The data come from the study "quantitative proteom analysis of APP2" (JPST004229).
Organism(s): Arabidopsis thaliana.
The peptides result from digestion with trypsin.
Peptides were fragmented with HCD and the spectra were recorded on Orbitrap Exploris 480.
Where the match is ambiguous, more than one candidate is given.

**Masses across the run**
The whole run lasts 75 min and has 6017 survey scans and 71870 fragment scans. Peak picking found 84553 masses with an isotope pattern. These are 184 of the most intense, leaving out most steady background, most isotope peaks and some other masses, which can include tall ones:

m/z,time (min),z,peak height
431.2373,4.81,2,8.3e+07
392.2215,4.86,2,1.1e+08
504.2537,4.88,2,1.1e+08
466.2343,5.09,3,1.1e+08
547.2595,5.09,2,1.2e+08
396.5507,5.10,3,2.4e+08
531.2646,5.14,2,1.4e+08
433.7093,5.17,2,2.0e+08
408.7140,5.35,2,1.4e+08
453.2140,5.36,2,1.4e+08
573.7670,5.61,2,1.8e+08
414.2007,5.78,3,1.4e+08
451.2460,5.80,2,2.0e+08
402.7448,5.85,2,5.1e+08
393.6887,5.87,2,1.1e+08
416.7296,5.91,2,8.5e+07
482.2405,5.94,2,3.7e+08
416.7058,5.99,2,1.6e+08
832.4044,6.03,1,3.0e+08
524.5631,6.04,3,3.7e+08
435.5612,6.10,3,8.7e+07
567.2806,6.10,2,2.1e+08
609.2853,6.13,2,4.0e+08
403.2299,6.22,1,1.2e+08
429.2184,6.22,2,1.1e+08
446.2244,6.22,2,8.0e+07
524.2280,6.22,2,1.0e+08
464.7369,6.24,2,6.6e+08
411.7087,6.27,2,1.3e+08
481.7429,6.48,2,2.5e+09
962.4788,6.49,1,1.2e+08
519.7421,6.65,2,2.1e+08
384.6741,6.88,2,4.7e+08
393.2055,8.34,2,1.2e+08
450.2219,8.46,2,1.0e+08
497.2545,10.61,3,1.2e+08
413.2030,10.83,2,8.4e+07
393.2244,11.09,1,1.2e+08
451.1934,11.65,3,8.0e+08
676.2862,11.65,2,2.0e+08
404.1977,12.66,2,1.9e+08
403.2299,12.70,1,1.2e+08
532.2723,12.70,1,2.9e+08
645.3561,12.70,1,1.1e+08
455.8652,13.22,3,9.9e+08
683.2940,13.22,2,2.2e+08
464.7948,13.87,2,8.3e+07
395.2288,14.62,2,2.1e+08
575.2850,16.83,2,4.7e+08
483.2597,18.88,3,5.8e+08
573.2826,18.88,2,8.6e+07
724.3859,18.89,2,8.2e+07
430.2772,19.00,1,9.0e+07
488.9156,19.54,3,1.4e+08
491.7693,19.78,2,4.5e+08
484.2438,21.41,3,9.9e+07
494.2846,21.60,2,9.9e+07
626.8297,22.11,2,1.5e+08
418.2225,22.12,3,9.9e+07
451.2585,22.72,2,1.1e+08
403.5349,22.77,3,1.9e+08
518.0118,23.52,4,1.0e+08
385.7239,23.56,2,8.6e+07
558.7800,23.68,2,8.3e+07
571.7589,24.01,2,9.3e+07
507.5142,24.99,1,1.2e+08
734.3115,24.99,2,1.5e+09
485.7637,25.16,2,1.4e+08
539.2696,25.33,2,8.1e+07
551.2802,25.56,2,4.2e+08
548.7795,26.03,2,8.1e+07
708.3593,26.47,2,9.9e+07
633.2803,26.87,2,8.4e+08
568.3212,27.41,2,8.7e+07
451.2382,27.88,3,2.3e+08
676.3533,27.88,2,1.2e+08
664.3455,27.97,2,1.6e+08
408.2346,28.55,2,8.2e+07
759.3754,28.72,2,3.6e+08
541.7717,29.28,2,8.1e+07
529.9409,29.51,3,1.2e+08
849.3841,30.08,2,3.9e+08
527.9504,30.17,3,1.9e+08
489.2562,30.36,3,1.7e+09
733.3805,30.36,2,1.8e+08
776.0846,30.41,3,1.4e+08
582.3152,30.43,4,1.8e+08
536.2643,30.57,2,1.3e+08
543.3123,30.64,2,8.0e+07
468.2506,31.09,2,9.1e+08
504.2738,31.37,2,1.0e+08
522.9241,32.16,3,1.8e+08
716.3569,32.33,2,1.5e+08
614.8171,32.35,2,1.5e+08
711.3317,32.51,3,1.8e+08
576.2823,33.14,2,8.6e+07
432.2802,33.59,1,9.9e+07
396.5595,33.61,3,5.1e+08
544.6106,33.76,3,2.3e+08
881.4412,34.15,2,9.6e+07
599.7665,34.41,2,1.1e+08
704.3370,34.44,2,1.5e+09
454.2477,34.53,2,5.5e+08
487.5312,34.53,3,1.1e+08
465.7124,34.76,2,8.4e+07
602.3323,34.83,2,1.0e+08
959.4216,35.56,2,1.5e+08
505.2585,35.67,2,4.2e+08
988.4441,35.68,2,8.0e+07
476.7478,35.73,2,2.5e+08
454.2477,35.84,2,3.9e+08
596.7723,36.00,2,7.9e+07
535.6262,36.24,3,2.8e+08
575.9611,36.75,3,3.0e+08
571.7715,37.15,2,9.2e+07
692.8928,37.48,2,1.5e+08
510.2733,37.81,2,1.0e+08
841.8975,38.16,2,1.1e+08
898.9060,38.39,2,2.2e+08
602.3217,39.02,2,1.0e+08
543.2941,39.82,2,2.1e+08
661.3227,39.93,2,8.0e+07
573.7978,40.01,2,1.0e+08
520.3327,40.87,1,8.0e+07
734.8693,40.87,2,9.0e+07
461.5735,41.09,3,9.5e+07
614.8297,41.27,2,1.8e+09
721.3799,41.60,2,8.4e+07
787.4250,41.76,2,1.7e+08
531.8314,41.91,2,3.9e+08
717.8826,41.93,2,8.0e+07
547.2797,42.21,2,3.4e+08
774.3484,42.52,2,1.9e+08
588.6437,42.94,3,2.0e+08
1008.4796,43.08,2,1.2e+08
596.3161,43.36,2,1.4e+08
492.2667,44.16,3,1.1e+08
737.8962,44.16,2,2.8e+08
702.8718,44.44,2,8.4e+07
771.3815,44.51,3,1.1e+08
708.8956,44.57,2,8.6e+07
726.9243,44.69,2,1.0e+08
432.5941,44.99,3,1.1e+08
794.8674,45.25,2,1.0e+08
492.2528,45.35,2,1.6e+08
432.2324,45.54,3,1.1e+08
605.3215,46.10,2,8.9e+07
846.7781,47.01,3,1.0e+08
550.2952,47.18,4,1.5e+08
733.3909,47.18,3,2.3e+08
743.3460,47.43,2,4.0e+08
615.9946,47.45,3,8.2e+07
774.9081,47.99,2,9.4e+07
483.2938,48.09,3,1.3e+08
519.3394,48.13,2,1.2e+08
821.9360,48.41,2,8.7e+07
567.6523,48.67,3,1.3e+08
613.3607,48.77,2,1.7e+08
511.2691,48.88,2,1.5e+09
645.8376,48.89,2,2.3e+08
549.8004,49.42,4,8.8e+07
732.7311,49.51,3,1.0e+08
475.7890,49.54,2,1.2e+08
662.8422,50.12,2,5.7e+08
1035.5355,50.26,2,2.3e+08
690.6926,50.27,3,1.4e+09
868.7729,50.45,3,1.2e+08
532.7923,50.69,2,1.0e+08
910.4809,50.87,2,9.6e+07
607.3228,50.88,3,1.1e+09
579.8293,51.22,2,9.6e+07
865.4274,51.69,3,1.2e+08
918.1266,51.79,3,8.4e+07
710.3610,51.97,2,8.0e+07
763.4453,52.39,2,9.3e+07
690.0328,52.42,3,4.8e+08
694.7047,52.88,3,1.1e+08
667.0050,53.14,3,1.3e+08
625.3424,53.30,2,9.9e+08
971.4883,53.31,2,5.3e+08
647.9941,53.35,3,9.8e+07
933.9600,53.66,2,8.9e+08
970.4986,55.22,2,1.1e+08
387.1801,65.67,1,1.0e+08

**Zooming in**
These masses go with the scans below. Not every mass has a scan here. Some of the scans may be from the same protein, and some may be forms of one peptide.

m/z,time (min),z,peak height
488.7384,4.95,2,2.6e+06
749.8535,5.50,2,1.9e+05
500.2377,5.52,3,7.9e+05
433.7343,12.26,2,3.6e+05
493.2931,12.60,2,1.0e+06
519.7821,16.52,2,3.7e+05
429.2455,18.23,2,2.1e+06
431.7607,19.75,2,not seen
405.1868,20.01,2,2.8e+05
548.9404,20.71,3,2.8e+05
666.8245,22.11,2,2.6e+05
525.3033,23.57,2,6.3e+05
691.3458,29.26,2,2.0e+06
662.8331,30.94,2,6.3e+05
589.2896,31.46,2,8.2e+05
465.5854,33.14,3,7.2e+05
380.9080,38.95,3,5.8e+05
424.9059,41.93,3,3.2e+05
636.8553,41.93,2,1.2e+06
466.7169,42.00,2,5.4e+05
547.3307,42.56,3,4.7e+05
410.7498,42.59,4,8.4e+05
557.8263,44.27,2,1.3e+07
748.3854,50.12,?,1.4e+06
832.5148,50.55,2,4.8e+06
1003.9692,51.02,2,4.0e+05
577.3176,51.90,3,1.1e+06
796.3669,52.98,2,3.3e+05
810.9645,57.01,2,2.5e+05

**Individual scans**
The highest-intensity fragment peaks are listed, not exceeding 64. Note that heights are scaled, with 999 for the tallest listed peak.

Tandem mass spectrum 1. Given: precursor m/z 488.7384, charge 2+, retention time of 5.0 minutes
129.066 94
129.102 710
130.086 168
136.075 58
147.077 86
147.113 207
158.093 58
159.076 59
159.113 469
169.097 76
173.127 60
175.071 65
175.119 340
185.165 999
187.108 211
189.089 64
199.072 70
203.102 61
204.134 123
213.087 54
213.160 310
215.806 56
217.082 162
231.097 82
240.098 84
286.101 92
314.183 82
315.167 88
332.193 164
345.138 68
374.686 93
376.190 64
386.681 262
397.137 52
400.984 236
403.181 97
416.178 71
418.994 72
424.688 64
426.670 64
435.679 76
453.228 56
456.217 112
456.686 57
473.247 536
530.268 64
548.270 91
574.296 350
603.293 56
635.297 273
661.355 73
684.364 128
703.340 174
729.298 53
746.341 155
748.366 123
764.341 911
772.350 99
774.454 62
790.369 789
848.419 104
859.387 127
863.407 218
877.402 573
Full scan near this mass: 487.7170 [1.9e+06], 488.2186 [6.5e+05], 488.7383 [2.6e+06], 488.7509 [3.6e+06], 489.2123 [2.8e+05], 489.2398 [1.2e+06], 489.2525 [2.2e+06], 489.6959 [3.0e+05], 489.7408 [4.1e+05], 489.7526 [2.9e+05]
Explained peaks:
- y1 +R, 175.119
- y3 +NS, 376.190
- y4 +P, 473.247
- y5 +T, 574.296
- y6 +E, 703.340
- y7 +S, 790.369
- y8 +S, 877.402
- b2 +VS, 187.108
- b4 +SE, 403.181
- y1-NH3, 158.093
- y4-NH3, 456.217
- y7-H2O 2+, 386.681
- y8-H2O, 859.387
- b2-H2O, 169.097
- a2, 159.113
Hits:
#1 VSSETPNSR | near certain
Likely co-fragmented peptide: IVESSEQGK, 2+, precursor 488.75. Ions: y1 147.113, y2 204.134, b2 213.160, y3 332.193, y5 548.270, y6 635.297, y7 764.341, y8 863.407

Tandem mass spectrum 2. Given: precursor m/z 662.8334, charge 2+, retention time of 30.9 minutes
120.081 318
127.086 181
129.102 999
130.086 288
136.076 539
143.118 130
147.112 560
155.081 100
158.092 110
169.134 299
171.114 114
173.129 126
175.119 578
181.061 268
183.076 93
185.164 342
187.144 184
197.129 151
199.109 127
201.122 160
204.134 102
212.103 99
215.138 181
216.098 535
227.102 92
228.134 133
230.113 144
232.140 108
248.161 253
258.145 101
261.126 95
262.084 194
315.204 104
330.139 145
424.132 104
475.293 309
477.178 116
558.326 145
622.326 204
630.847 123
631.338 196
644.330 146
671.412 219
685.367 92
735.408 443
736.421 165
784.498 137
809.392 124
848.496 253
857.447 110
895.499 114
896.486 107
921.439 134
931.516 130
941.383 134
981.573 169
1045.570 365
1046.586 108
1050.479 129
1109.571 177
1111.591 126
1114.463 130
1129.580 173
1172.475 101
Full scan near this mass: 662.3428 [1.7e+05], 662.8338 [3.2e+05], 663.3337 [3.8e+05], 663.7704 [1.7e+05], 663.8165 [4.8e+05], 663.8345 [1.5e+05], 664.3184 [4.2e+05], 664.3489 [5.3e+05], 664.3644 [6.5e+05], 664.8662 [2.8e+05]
Explained peaks:
- y1 +K, 147.112
- y2 +T, 248.161
- y5 +GGL, 475.293
- y6 +M(ox), 622.326
- y7 +L, 735.408
- y8 +I, 848.496
- y10 +NM(ox), 1109.571
- b2 +SQ, 216.098
- b3 +N, 330.139
- b4 +M(ox), 477.178
- y1-H2O, 129.102
- y1-NH3, 130.086
- y6-CH4SO, 558.326
- y7-CH4SO, 671.412
- y8-CH4SO, 784.498
- y10-CH4SO, 1045.570
- int GGL, 228.134
- int M(ox)GG, 262.084
Hits:
#1 SQNM(ox)ILM(ox)GGLTK | near certain

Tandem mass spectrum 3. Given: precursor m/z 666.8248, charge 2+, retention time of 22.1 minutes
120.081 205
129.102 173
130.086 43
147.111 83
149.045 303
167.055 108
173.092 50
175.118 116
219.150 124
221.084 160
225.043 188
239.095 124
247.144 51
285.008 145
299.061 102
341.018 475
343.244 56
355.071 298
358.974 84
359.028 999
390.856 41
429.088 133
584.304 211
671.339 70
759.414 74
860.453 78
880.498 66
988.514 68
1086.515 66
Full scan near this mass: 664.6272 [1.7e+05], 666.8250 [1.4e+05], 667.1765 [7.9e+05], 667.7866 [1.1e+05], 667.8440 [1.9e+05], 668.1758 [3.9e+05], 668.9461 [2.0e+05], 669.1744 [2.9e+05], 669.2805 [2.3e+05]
Explained peaks:
- y1 +K, 147.111
- y5, 584.304
- y6 +S, 671.339
- y10, 1086.515
- b2 +VF, 247.144
- y1-H2O, 129.102
- y1-NH3, 130.086
- a2, 219.150
- imm F, 120.081
Hits:
#1 VFTANESPPDQK | very likely

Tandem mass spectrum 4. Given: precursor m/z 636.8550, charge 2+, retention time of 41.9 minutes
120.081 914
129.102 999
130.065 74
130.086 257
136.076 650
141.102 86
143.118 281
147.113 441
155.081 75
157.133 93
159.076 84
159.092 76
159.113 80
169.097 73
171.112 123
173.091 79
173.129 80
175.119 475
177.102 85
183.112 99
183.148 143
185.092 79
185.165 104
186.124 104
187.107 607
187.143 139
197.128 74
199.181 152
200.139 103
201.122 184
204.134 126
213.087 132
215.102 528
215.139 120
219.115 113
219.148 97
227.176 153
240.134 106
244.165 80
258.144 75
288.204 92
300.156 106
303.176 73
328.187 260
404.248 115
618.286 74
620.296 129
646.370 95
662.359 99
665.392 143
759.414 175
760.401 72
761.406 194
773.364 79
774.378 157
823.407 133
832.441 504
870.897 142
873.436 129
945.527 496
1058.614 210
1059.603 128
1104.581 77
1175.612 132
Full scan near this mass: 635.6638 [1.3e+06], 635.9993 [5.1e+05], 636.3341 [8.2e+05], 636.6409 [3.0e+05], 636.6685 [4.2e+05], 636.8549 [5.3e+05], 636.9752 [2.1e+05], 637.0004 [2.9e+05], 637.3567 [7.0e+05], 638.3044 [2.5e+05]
Explained peaks:
- y1 +K, 147.113
- y3 +KE, 404.248
- y5 +LE, 646.370
- y6 +D, 761.406
- y7 +A, 832.441
- y8 +L, 945.527
- y9 +I, 1058.614
- b2 +DV, 215.102
- b3 +I, 328.187
- y1-H2O, 129.102
- y1-NH3, 130.086
- y2-H2O, 258.144
- a2, 187.107
- int LAD, 300.156
Hits:
#1 DVILADLEKEK | near certain

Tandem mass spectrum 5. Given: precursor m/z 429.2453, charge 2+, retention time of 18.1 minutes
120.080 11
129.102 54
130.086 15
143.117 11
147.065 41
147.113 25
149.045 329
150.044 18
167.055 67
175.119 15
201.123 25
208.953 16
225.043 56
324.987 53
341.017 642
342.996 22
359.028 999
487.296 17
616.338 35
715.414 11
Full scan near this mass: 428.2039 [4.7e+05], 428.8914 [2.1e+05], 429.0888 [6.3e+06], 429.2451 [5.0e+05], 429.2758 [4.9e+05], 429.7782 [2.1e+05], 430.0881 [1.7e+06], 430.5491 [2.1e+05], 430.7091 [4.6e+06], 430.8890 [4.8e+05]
Explained peaks:
- y1 +R, 175.119
- y4 +AQL, 487.296
- y5 +E, 616.338
- y6 +V, 715.414
Hits:
#1 AAVEAQLR | very likely

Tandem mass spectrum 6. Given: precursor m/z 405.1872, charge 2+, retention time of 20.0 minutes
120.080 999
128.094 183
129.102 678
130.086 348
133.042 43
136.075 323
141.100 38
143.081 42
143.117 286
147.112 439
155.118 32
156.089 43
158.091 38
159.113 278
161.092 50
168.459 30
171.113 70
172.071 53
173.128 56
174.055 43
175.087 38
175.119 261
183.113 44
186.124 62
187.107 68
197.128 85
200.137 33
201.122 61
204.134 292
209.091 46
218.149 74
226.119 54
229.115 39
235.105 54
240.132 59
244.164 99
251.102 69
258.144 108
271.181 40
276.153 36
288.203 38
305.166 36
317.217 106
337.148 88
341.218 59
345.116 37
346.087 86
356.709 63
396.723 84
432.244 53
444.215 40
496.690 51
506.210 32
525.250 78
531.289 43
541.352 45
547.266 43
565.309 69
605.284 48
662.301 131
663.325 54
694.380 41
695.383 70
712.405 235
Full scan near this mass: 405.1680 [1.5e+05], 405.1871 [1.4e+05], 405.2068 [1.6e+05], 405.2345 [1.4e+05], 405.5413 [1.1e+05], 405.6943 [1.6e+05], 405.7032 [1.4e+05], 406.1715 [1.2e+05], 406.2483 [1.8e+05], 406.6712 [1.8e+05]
Explained peaks:
- y1 +K, 147.112
- y2 +G, 204.134
- y3 +L, 317.217
- y4 +D, 432.244
- y5 +D, 547.266
- y6 +D, 662.301
- y1-H2O, 129.102
- y1-NH3, 130.086
- y2-H2O, 186.124
- y2-NH3, 187.107
- a2, 235.105
- int DDD, 346.087
- imm F, 120.080
Hits:
#1 FDDDLGK | near certain

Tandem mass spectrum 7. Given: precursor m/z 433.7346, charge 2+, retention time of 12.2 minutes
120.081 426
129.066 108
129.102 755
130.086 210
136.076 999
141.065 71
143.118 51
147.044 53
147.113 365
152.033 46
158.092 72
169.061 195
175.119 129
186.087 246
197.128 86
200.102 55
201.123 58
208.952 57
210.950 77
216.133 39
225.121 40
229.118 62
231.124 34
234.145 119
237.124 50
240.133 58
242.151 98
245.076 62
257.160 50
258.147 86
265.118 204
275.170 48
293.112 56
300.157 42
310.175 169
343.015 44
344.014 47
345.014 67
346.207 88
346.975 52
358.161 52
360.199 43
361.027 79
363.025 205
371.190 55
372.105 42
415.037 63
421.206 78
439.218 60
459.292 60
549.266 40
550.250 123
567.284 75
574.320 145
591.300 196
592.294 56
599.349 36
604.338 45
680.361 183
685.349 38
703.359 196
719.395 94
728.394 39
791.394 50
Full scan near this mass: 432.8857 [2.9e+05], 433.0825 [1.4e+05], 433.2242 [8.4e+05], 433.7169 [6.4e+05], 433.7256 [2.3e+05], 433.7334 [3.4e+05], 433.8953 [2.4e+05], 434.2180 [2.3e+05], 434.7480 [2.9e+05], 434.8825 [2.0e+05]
Explained peaks:
- y1 +K, 147.113
- y2 +S, 234.145
- y5 +DEL, 591.300
- y6 +K, 719.395
- y6 2+, 360.199
- y1-H2O, 129.102
- y1-NH3, 130.086
- y2-H2O, 216.133
- imm F, 120.081
Hits:
#1 FKDELSK | toss-up

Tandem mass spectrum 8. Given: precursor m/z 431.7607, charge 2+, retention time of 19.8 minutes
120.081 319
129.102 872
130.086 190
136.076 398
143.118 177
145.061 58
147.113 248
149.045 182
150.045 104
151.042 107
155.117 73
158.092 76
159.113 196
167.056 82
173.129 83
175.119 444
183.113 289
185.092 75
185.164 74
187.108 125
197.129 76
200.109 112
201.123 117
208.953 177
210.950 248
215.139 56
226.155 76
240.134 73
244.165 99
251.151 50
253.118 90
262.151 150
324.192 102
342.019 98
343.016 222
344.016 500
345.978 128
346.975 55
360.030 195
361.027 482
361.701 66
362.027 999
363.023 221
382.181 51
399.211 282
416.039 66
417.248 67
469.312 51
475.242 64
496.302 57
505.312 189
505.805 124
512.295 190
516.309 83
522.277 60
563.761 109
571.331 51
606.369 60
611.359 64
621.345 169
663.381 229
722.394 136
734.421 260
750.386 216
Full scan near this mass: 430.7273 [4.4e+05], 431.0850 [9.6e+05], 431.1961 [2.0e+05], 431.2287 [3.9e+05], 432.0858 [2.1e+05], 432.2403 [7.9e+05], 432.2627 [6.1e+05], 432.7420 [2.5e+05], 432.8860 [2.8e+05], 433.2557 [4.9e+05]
Explained peaks:
- y1 +R, 175.119
- y3 +IE, 417.248
- y4 +V, 516.309
- y5 +F, 663.381
- y6 +A, 734.421
- y1-NH3, 158.092
- b2-NH3, 183.113
- imm F, 120.081
Hits:
#1 KAFVIER | very likely

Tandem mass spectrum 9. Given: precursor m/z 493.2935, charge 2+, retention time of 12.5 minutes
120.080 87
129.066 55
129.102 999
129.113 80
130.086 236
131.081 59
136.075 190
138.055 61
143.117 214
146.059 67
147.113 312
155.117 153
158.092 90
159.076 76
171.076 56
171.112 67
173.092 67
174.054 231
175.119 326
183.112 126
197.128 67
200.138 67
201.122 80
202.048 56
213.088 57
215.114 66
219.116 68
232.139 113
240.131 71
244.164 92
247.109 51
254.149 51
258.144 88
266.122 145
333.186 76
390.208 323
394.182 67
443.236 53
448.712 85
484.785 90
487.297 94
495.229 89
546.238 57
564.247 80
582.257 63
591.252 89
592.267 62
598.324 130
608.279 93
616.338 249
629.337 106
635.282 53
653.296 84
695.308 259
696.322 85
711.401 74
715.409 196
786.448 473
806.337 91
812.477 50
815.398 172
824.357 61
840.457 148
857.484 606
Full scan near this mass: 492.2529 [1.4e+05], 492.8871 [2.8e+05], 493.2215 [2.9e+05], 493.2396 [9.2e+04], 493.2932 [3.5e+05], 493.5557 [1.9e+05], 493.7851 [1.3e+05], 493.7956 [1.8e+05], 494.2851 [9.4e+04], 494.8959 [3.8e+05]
Relative to scan 5, this peptide measures about 128.10 Da heavier. The peaks in common include that scan's y1, y4, y5 and y6.
Explained peaks:
- y1 +R, 175.119
- y4 +AQL, 487.297
- y5 +E, 616.338
- y6 +V, 715.409
- y7 +A, 786.448
- y8 +A, 857.484
- b2 +KA, 200.138
- y1-NH3, 158.092
- y5-H2O, 598.324
- y8-NH3, 840.457
- b2-NH3, 183.112
- b3-NH3, 254.149
- precursor-NH3 2+, 484.785
- imm R, 129.113
Hits:
#1 KAAVEAQLR | near certain

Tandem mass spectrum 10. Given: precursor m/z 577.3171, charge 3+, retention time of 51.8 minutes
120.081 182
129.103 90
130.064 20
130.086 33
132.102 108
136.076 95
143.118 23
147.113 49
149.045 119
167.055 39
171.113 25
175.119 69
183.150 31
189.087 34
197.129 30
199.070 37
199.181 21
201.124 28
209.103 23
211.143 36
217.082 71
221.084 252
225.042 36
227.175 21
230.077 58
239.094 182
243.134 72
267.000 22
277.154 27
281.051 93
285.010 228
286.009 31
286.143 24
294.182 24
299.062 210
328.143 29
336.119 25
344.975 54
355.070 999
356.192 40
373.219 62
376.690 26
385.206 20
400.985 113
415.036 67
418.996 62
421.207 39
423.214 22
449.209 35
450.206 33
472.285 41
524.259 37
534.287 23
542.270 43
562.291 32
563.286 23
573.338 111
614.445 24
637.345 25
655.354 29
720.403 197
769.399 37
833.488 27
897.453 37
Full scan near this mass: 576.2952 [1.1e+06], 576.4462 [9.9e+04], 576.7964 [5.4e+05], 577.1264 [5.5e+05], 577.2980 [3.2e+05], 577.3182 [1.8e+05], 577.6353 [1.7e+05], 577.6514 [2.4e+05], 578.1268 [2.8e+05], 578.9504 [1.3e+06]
Explained peaks:
- y1 +R, 175.119
- y3 +PT, 373.219
- y4 +V, 472.285
- y5 +T, 573.338
- y6 +F, 720.403
- y7 +L, 833.488
- b2 +HW(kyn), 328.143
- b4 +IT, 542.270
- b5 +I, 655.354
- b6 +N, 769.399
- b6 2+, 385.206
- b7 +Q, 897.453
- y3-NH3, 356.192
- b3-H2O, 423.214
- b4-H2O, 524.259
- b5-H2O, 637.345
- b6-NH3 2+, 376.690
- imm F, 120.081
Hits:
#1 HW(kyn)ITINQLFTVPTR | very likely

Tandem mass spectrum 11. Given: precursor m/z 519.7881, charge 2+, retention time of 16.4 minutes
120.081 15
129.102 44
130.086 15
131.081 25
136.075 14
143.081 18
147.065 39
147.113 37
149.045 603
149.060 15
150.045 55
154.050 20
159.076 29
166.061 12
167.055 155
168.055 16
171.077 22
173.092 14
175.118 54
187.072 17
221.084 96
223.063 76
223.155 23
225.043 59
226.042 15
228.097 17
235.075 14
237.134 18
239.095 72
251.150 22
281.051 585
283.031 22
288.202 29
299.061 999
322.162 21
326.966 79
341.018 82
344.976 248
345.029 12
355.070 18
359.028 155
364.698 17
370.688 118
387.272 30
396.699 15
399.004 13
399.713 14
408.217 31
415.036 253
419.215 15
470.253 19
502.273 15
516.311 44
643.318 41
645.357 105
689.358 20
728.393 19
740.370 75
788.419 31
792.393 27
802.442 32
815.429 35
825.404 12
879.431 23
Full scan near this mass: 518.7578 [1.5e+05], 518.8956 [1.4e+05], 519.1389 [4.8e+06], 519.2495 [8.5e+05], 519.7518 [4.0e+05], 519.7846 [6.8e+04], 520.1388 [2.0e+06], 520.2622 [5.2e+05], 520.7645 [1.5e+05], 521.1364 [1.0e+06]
Explained peaks: none
Hits: unidentified

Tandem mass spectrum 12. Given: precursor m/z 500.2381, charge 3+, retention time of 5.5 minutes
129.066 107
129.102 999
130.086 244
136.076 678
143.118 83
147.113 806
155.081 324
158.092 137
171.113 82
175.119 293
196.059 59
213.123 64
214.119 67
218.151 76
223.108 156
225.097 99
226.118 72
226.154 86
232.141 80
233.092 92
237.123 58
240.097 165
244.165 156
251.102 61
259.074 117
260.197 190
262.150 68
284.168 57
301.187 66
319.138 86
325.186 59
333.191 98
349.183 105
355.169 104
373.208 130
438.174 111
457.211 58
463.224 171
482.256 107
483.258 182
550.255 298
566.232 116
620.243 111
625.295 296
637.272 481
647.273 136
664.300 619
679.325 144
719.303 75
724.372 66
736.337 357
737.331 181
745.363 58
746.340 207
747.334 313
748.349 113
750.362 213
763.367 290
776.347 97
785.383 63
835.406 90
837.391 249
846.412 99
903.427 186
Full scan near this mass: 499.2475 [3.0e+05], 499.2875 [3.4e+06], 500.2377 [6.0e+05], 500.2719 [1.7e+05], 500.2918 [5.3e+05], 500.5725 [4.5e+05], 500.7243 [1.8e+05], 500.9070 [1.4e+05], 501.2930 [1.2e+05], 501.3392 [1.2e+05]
Explained peaks:
- y1 +R, 175.119
- y2 +S, 262.150
- y3 +S, 349.183
- y4 +N, 463.224
- y5 +S, 550.255
- y6 +N, 664.300
- y7 +V, 763.367
- b4, 438.174
- b5 +Q, 566.232
- b6 +A, 637.272
- b6 2+, 319.138
- b7 +V, 736.337
- b8 +V, 835.406
- y6-NH3, 647.273
- y7-H2O, 745.363
- y7-NH3, 746.340
- b6-NH3, 620.243
- b7-NH3, 719.303
- a2, 158.092
Hits:
#1 NADHQAVVNSNSSR | near certain

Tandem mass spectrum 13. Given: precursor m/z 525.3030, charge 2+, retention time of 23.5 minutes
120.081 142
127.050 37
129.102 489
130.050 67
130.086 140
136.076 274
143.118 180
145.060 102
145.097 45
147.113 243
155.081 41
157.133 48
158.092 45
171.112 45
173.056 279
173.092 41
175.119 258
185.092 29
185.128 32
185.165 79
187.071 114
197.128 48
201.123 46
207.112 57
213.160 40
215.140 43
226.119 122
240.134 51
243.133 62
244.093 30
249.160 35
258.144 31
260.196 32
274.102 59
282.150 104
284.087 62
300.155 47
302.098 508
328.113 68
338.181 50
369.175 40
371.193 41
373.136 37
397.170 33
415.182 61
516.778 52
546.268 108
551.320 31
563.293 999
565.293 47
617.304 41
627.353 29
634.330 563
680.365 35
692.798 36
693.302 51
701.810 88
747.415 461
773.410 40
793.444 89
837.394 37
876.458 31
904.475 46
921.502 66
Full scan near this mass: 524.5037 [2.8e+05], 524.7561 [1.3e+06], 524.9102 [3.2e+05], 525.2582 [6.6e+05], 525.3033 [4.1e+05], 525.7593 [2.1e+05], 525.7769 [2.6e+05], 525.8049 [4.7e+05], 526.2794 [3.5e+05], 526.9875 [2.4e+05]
Explained peaks:
- y1 +K, 147.113
- y2 +L, 260.196
- y4 +QY, 551.320
- y5 +E, 680.365
- y6 +L, 793.444
- y7 +Q, 921.502
- b5, 627.353
- y1-H2O, 129.102
- y1-NH3, 130.086
- y7-NH3, 904.475
- b2-NH3, 240.134
- imm Y, 136.076
Hits:
#1 KQLEQYLK | very likely

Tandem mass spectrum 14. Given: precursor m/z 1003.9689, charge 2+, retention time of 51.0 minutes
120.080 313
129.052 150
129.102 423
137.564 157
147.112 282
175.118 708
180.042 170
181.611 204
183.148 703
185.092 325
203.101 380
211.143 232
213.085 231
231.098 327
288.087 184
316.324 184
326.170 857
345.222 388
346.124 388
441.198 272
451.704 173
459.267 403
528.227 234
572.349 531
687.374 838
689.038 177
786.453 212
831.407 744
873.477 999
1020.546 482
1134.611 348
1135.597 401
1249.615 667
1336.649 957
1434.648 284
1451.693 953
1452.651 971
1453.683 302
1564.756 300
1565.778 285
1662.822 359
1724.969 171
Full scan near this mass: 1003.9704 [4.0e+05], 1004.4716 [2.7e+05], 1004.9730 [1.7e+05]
Explained peaks:
- y1 +R, 175.118
- y3 +GL, 345.222
- y4 +N, 459.267
- y5 +L, 572.349
- y6 +D, 687.374
- y7 +V, 786.453
- y8 +S, 873.477
- y9 +F, 1020.546
- y11 +DN, 1249.615
- y12 +S, 1336.649
- y14 +LD, 1564.756
- y15 2+ +P, 831.407
- b2 +TE, 231.098
- b3 +D, 346.124
- y13-NH3, 1434.648
- b2-H2O, 213.085
- a2, 203.101
- int PL-CO, 183.148
- int PL, 211.143
- int DPL, 326.170
- int DPLD, 441.198
- int PLDSD, 528.227
- imm F, 120.080
Hits:
#1 TEDPLDSDNFSVDLNGLR | near certain

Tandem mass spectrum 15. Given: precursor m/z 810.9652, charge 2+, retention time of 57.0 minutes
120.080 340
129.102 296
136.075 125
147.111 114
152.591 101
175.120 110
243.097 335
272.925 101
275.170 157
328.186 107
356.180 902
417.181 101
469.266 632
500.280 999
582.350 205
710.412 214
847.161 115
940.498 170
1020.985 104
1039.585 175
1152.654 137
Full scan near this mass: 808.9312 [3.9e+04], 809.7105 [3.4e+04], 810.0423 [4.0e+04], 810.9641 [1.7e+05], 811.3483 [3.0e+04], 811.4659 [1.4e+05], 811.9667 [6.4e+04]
Explained peaks:
- y1 +K, 147.111
- y2 +Q, 275.170
- y4 +PQ, 500.280
- y6 +PI, 710.412
- y8 +ET, 940.498
- y9 +V, 1039.585
- y10 +L, 1152.654
- b2 +(ac)-AE, 243.097
- b3 +L, 356.180
- b4 +L, 469.266
- b5 +L, 582.350
- y1-H2O, 129.102
- a3, 328.186
Hits:
#1 (ac)-AELLLVETPIPQQK | near certain

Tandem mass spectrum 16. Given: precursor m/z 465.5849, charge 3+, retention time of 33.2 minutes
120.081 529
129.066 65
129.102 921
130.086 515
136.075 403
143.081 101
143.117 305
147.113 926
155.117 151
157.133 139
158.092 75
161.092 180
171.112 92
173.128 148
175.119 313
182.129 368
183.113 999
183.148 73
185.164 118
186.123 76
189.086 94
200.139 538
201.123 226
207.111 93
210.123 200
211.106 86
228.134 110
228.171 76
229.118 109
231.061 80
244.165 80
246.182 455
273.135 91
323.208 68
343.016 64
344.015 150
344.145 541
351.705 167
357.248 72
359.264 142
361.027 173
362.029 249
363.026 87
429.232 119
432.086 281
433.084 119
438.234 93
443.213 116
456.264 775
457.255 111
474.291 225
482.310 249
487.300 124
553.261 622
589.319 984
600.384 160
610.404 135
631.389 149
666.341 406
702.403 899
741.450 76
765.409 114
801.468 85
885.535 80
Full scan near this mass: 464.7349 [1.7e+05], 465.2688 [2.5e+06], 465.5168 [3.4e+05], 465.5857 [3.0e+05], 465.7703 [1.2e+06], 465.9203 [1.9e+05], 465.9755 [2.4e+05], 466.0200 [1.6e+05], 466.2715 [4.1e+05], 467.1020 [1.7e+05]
Explained peaks:
- y1 +R, 175.119
- y4 +PIP, 482.310
- y5 +K, 610.404
- y7 +FQ, 885.535
- b2 +TS, 189.086
- y1-NH3, 158.092
- a2, 161.092
- imm F, 120.081
Hits:
#1 TSSSFFQKPIPR | very likely
Likely co-fragmented peptide: QVIDDIVK, 2+, precursor 465.27. Ions: y1 147.113, b2 228.134, y2 246.182, y3 359.264, y4 474.291, y5 589.319, y6 702.403, y7 801.468

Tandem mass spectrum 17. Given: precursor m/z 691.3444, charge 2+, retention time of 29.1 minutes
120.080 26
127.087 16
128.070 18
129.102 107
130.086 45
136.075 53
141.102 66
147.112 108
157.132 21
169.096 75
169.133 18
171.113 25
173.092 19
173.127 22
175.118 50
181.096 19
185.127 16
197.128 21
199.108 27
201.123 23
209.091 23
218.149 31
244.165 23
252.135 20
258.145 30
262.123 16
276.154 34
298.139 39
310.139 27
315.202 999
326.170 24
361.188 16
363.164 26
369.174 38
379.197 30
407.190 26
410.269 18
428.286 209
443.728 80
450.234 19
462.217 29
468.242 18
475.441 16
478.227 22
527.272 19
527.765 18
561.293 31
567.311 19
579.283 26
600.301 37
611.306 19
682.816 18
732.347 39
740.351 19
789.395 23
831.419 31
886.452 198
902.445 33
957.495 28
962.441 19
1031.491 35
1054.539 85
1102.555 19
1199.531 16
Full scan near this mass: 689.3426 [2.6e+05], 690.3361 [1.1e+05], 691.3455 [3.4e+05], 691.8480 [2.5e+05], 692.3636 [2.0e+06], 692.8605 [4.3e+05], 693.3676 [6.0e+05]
Explained peaks:
- y1 +K, 147.112
- y2 +E, 276.154
- y4 +AD, 462.217
- y7 +VEV, 789.395
- y8 +P, 886.452
- y8 2+, 443.728
- y10 +PA, 1054.539
- y1-H2O, 129.102
- y1-NH3, 130.086
- y2-H2O, 258.145
- b2-H2O, 209.091
- b3-H2O, 310.139
- b4-H2O, 407.190
- b5-H2O, 478.227
- a2, 199.108
- int PVE, 326.170
Hits:
#1 EPTPAPVEVADEK | near certain

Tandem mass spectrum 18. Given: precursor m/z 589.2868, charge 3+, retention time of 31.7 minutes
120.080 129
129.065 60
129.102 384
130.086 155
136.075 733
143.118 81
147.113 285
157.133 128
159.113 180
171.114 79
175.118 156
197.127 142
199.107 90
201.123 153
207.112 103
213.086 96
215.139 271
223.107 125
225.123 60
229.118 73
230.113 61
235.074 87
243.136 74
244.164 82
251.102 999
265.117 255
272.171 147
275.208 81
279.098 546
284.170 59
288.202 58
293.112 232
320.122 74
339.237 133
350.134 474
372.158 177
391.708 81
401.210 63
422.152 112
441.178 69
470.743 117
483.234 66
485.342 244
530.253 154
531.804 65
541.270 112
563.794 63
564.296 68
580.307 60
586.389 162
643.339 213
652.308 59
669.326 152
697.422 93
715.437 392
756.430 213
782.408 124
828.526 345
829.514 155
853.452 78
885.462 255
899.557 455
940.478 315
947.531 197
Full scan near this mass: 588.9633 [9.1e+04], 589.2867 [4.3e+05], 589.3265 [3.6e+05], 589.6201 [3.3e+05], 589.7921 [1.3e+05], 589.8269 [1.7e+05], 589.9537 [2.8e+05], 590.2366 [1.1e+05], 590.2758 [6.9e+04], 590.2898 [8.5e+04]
Explained peaks:
- y1 +K, 147.113
- y2 +H, 284.170
- y4 +EQ, 541.270
- y5 +Q, 669.326
- y6 +I, 782.408
- y6 2+, 391.708
- y7 +A, 853.452
- y8 +S, 940.478
- y8 2+, 470.743
- y10 2+ +SV, 563.794
- b2 +EL, 243.136
- y1-H2O, 129.102
- y1-NH3, 130.086
- y5-NH3, 652.308
- b2-H2O, 225.123
- b3-H2O, 372.158
- a2, 215.139
- imm Y, 136.075
- y10 2+ 13C, 564.296
Hits:
#1 ELM(ox)SYSVSAIQEQHK | near certain
Likely co-fragmented peptide: YEEIIEEPR, 2+, precursor 589.29. Ions: y1 175.118, y2 272.171, b2 293.112, y3 401.210, b3 422.152, y4 530.253, y5 643.339, y7 885.462

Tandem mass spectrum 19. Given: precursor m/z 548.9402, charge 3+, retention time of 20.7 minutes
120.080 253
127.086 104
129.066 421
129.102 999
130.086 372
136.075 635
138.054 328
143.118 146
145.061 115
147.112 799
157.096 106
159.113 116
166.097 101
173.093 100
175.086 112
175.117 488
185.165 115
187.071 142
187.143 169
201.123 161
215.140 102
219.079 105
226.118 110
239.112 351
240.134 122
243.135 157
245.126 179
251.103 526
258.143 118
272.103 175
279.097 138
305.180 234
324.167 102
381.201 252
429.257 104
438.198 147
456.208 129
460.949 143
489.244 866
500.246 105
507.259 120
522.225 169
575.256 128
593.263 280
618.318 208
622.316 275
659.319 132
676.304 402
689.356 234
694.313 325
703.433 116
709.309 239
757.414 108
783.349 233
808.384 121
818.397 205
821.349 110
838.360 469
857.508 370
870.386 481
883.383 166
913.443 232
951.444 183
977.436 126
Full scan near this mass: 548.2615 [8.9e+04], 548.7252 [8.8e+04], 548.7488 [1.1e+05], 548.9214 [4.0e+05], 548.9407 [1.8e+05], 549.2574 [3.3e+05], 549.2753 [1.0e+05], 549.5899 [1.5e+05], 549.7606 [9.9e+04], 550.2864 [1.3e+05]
Explained peaks:
- y1 +K, 147.112
- y3 2+ +GL, 159.113
- y8, 857.508
- y8 2+, 429.257
- b2 +AG, 129.066
- y1-H2O, 129.102
- y1-NH3, 130.086
Hits:
#1 AGSGEGAEEPSKVEGLK | very likely

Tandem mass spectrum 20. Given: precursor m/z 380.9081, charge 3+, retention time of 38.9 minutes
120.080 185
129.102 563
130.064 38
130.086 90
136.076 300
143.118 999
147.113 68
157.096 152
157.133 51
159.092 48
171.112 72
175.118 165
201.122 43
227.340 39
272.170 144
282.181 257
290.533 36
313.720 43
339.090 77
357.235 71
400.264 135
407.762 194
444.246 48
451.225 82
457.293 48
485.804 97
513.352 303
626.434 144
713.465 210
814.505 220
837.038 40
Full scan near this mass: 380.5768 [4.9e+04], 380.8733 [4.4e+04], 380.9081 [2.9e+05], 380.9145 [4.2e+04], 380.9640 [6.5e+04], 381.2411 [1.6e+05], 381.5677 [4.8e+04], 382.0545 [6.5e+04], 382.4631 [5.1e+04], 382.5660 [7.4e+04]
Explained peaks:
- y1 +R, 175.118
- y2 +P, 272.170
- y3 +K, 400.264
- y4 +L, 513.352
- y5 +I, 626.434
- y5 2+, 313.720
- y6 +S, 713.465
- y6 2+, 357.235
- y7 +T, 814.505
- y7 2+, 407.762
- y8 2+ +V, 457.293
- y9 2+ +G, 485.804
- b2 +GI, 171.112
- a2, 143.118
- int GV-CO, 129.102
- int GV, 157.096
- int VT, 201.122
Hits:
#1 GIGVTSILKPR | near certain

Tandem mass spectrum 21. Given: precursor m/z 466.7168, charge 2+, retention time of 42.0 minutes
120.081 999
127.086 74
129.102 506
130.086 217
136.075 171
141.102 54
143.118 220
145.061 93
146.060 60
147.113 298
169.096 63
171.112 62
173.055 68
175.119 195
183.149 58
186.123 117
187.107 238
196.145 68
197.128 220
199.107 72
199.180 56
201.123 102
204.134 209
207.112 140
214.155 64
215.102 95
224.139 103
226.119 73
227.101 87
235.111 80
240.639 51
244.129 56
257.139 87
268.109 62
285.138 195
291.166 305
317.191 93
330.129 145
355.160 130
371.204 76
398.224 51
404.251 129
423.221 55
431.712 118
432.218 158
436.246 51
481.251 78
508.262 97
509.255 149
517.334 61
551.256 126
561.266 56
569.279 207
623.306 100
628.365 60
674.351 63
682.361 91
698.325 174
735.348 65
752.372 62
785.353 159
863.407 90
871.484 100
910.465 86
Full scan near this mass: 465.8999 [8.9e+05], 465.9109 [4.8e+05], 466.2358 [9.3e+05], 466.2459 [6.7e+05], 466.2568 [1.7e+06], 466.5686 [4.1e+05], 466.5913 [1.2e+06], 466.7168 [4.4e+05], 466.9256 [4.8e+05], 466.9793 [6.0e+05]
Explained peaks:
- y1 +R, 175.119
- y4 +AW(diox)S, 551.256
- y5 +F, 698.325
- y6 +S, 785.353
- a2, 207.112
- imm F, 120.081
Hits:
#1 FSFAW(diox)SR | likely

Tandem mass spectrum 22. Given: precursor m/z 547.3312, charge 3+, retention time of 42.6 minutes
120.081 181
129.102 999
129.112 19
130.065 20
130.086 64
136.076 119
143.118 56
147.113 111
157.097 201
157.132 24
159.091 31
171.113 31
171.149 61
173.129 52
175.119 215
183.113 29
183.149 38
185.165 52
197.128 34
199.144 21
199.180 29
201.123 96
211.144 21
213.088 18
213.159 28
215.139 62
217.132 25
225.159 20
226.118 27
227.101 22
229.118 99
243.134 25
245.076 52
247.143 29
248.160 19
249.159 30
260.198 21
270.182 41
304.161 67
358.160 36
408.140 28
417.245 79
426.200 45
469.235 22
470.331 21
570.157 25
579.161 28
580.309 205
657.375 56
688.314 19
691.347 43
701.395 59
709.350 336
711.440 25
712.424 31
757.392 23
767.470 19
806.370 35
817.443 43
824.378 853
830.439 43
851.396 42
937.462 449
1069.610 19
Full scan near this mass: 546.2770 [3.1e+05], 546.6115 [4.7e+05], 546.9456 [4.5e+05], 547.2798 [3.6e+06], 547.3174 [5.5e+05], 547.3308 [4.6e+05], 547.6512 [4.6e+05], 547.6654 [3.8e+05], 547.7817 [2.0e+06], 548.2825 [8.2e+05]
Explained peaks:
- y1 +K, 147.113
- y2 +L, 260.198
- y4 +PL, 470.331
- y10, 1069.610
- y12 2+ +PF, 657.375
- b2 +VV, 199.144
- y1-H2O, 129.102
- y1-NH3, 130.086
- y13-H2O 2+, 712.424
- a2, 171.149
- imm F, 120.081
Hits:
#1 VVKPFDGEGLKPLLK | very likely

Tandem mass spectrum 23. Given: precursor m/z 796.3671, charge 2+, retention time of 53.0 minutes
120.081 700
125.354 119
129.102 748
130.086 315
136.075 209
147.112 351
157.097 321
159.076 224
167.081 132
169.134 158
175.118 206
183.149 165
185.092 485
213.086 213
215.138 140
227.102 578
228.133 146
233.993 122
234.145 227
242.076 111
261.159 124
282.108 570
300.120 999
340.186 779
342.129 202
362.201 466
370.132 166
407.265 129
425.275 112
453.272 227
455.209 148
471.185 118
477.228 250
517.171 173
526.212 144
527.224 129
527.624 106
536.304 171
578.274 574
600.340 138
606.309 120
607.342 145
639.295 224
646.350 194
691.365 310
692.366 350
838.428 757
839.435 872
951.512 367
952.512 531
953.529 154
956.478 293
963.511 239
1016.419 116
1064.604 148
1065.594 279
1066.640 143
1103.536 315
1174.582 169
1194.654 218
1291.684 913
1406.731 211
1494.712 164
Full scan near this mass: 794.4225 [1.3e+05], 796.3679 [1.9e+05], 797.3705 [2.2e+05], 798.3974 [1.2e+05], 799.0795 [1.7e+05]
Explained peaks:
- y1 +K, 147.112
- y3 +FL, 407.265
- y4 +E, 536.304
- y5 +A, 607.342
- y8 +DYA, 956.478
- y9 +F, 1103.536
- y10 +A, 1174.582
- b2 +TG, 159.076
- y1-H2O, 129.102
- y1-NH3, 130.086
- b6-H2O, 471.185
- imm F, 120.081
- imm Y, 136.075
Hits:
#1 TGDGSAFDYAAEFLK | near certain

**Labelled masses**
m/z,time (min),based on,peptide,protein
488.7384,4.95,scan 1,VSSETPNSR,OXP1
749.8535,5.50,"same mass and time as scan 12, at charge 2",NADHQAVVNSNSSR,F3H
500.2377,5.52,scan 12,NADHQAVVNSNSSR,F3H
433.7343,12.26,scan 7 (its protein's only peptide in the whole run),FKDELSK (only a guess),"LACS8, if the peptide is right (rests on one peptide)"
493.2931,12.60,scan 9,KAAVEAQLR,DBP
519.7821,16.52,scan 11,no label,-
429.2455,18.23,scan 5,AAVEAQLR,DBP
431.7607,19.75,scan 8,KAFVIER,-
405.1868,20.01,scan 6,FDDDLGK,OXP1
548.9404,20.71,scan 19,AGSGEGAEEPSKVEGLK,MBD10
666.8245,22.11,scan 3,VFTANESPPDQK,At3g21360
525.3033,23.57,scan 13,KQLEQYLK,MBD10 (or a close relative)
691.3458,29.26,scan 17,EPTPAPVEVADEK,DBP
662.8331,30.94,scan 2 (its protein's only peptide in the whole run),SQNM(ox)ILM(ox)GGLTK,ndhF (rests on one peptide)
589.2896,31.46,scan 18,ELM(ox)SYSVSAIQEQHK,At5g66720
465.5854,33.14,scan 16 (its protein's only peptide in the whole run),TSSSFFQKPIPR,CALS9 (rests on one peptide)
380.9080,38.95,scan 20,GIGVTSILKPR,OXP1
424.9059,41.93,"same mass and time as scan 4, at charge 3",DVILADLEKEK,DBP
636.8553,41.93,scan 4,DVILADLEKEK,DBP
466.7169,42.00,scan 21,FSFAW(diox)SR (uncertain),"TGG2, if the peptide is right"
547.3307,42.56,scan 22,VVKPFDGEGLKPLLK,OXP1
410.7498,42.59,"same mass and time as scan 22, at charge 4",VVKPFDGEGLKPLLK,OXP1
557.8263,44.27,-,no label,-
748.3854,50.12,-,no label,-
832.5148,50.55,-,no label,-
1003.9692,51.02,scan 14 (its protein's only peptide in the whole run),TEDPLDSDNFSVDLNGLR,AD domain-containing protein (A0A178WHV7) (rests on one peptide)
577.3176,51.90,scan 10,HW(kyn)ITINQLFTVPTR,TGG2
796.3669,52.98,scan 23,TGDGSAFDYAAEFLK,OXP1
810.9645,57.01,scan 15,(ac)-AELLLVETPIPQQK,At3g21360

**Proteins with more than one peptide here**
- Scans 1, 6, 20, 22 and 23: 5 peptides of 5-oxoprolinase 1 (OXP1, Q9FIZ7). These scans cover residues 167-181, 260-266, 600-614, 638-648 and 978-986 of its 1266 residues.
- Scans 3 and 15: 2 peptides of Clavaminate synthase-like protein At3g21360 (At3g21360, Q9LIG0). These scans cover residues 2-15 and 105-116 of its 330 residues.
- Scans 4, 5, 9 and 17: 4 peptides of Remorin (DBP, O80837). These scans cover residues 23-35, 70-80 and 115-123 of its 190 residues.
- Scans 13 and 19: 2 peptides of Methyl-CpG-binding domain-containing protein 10 (MBD10, Q9XI36). These scans cover residues 49-56 and 226-242 of its 384 residues. 1 of the peptides could also come from a close relative.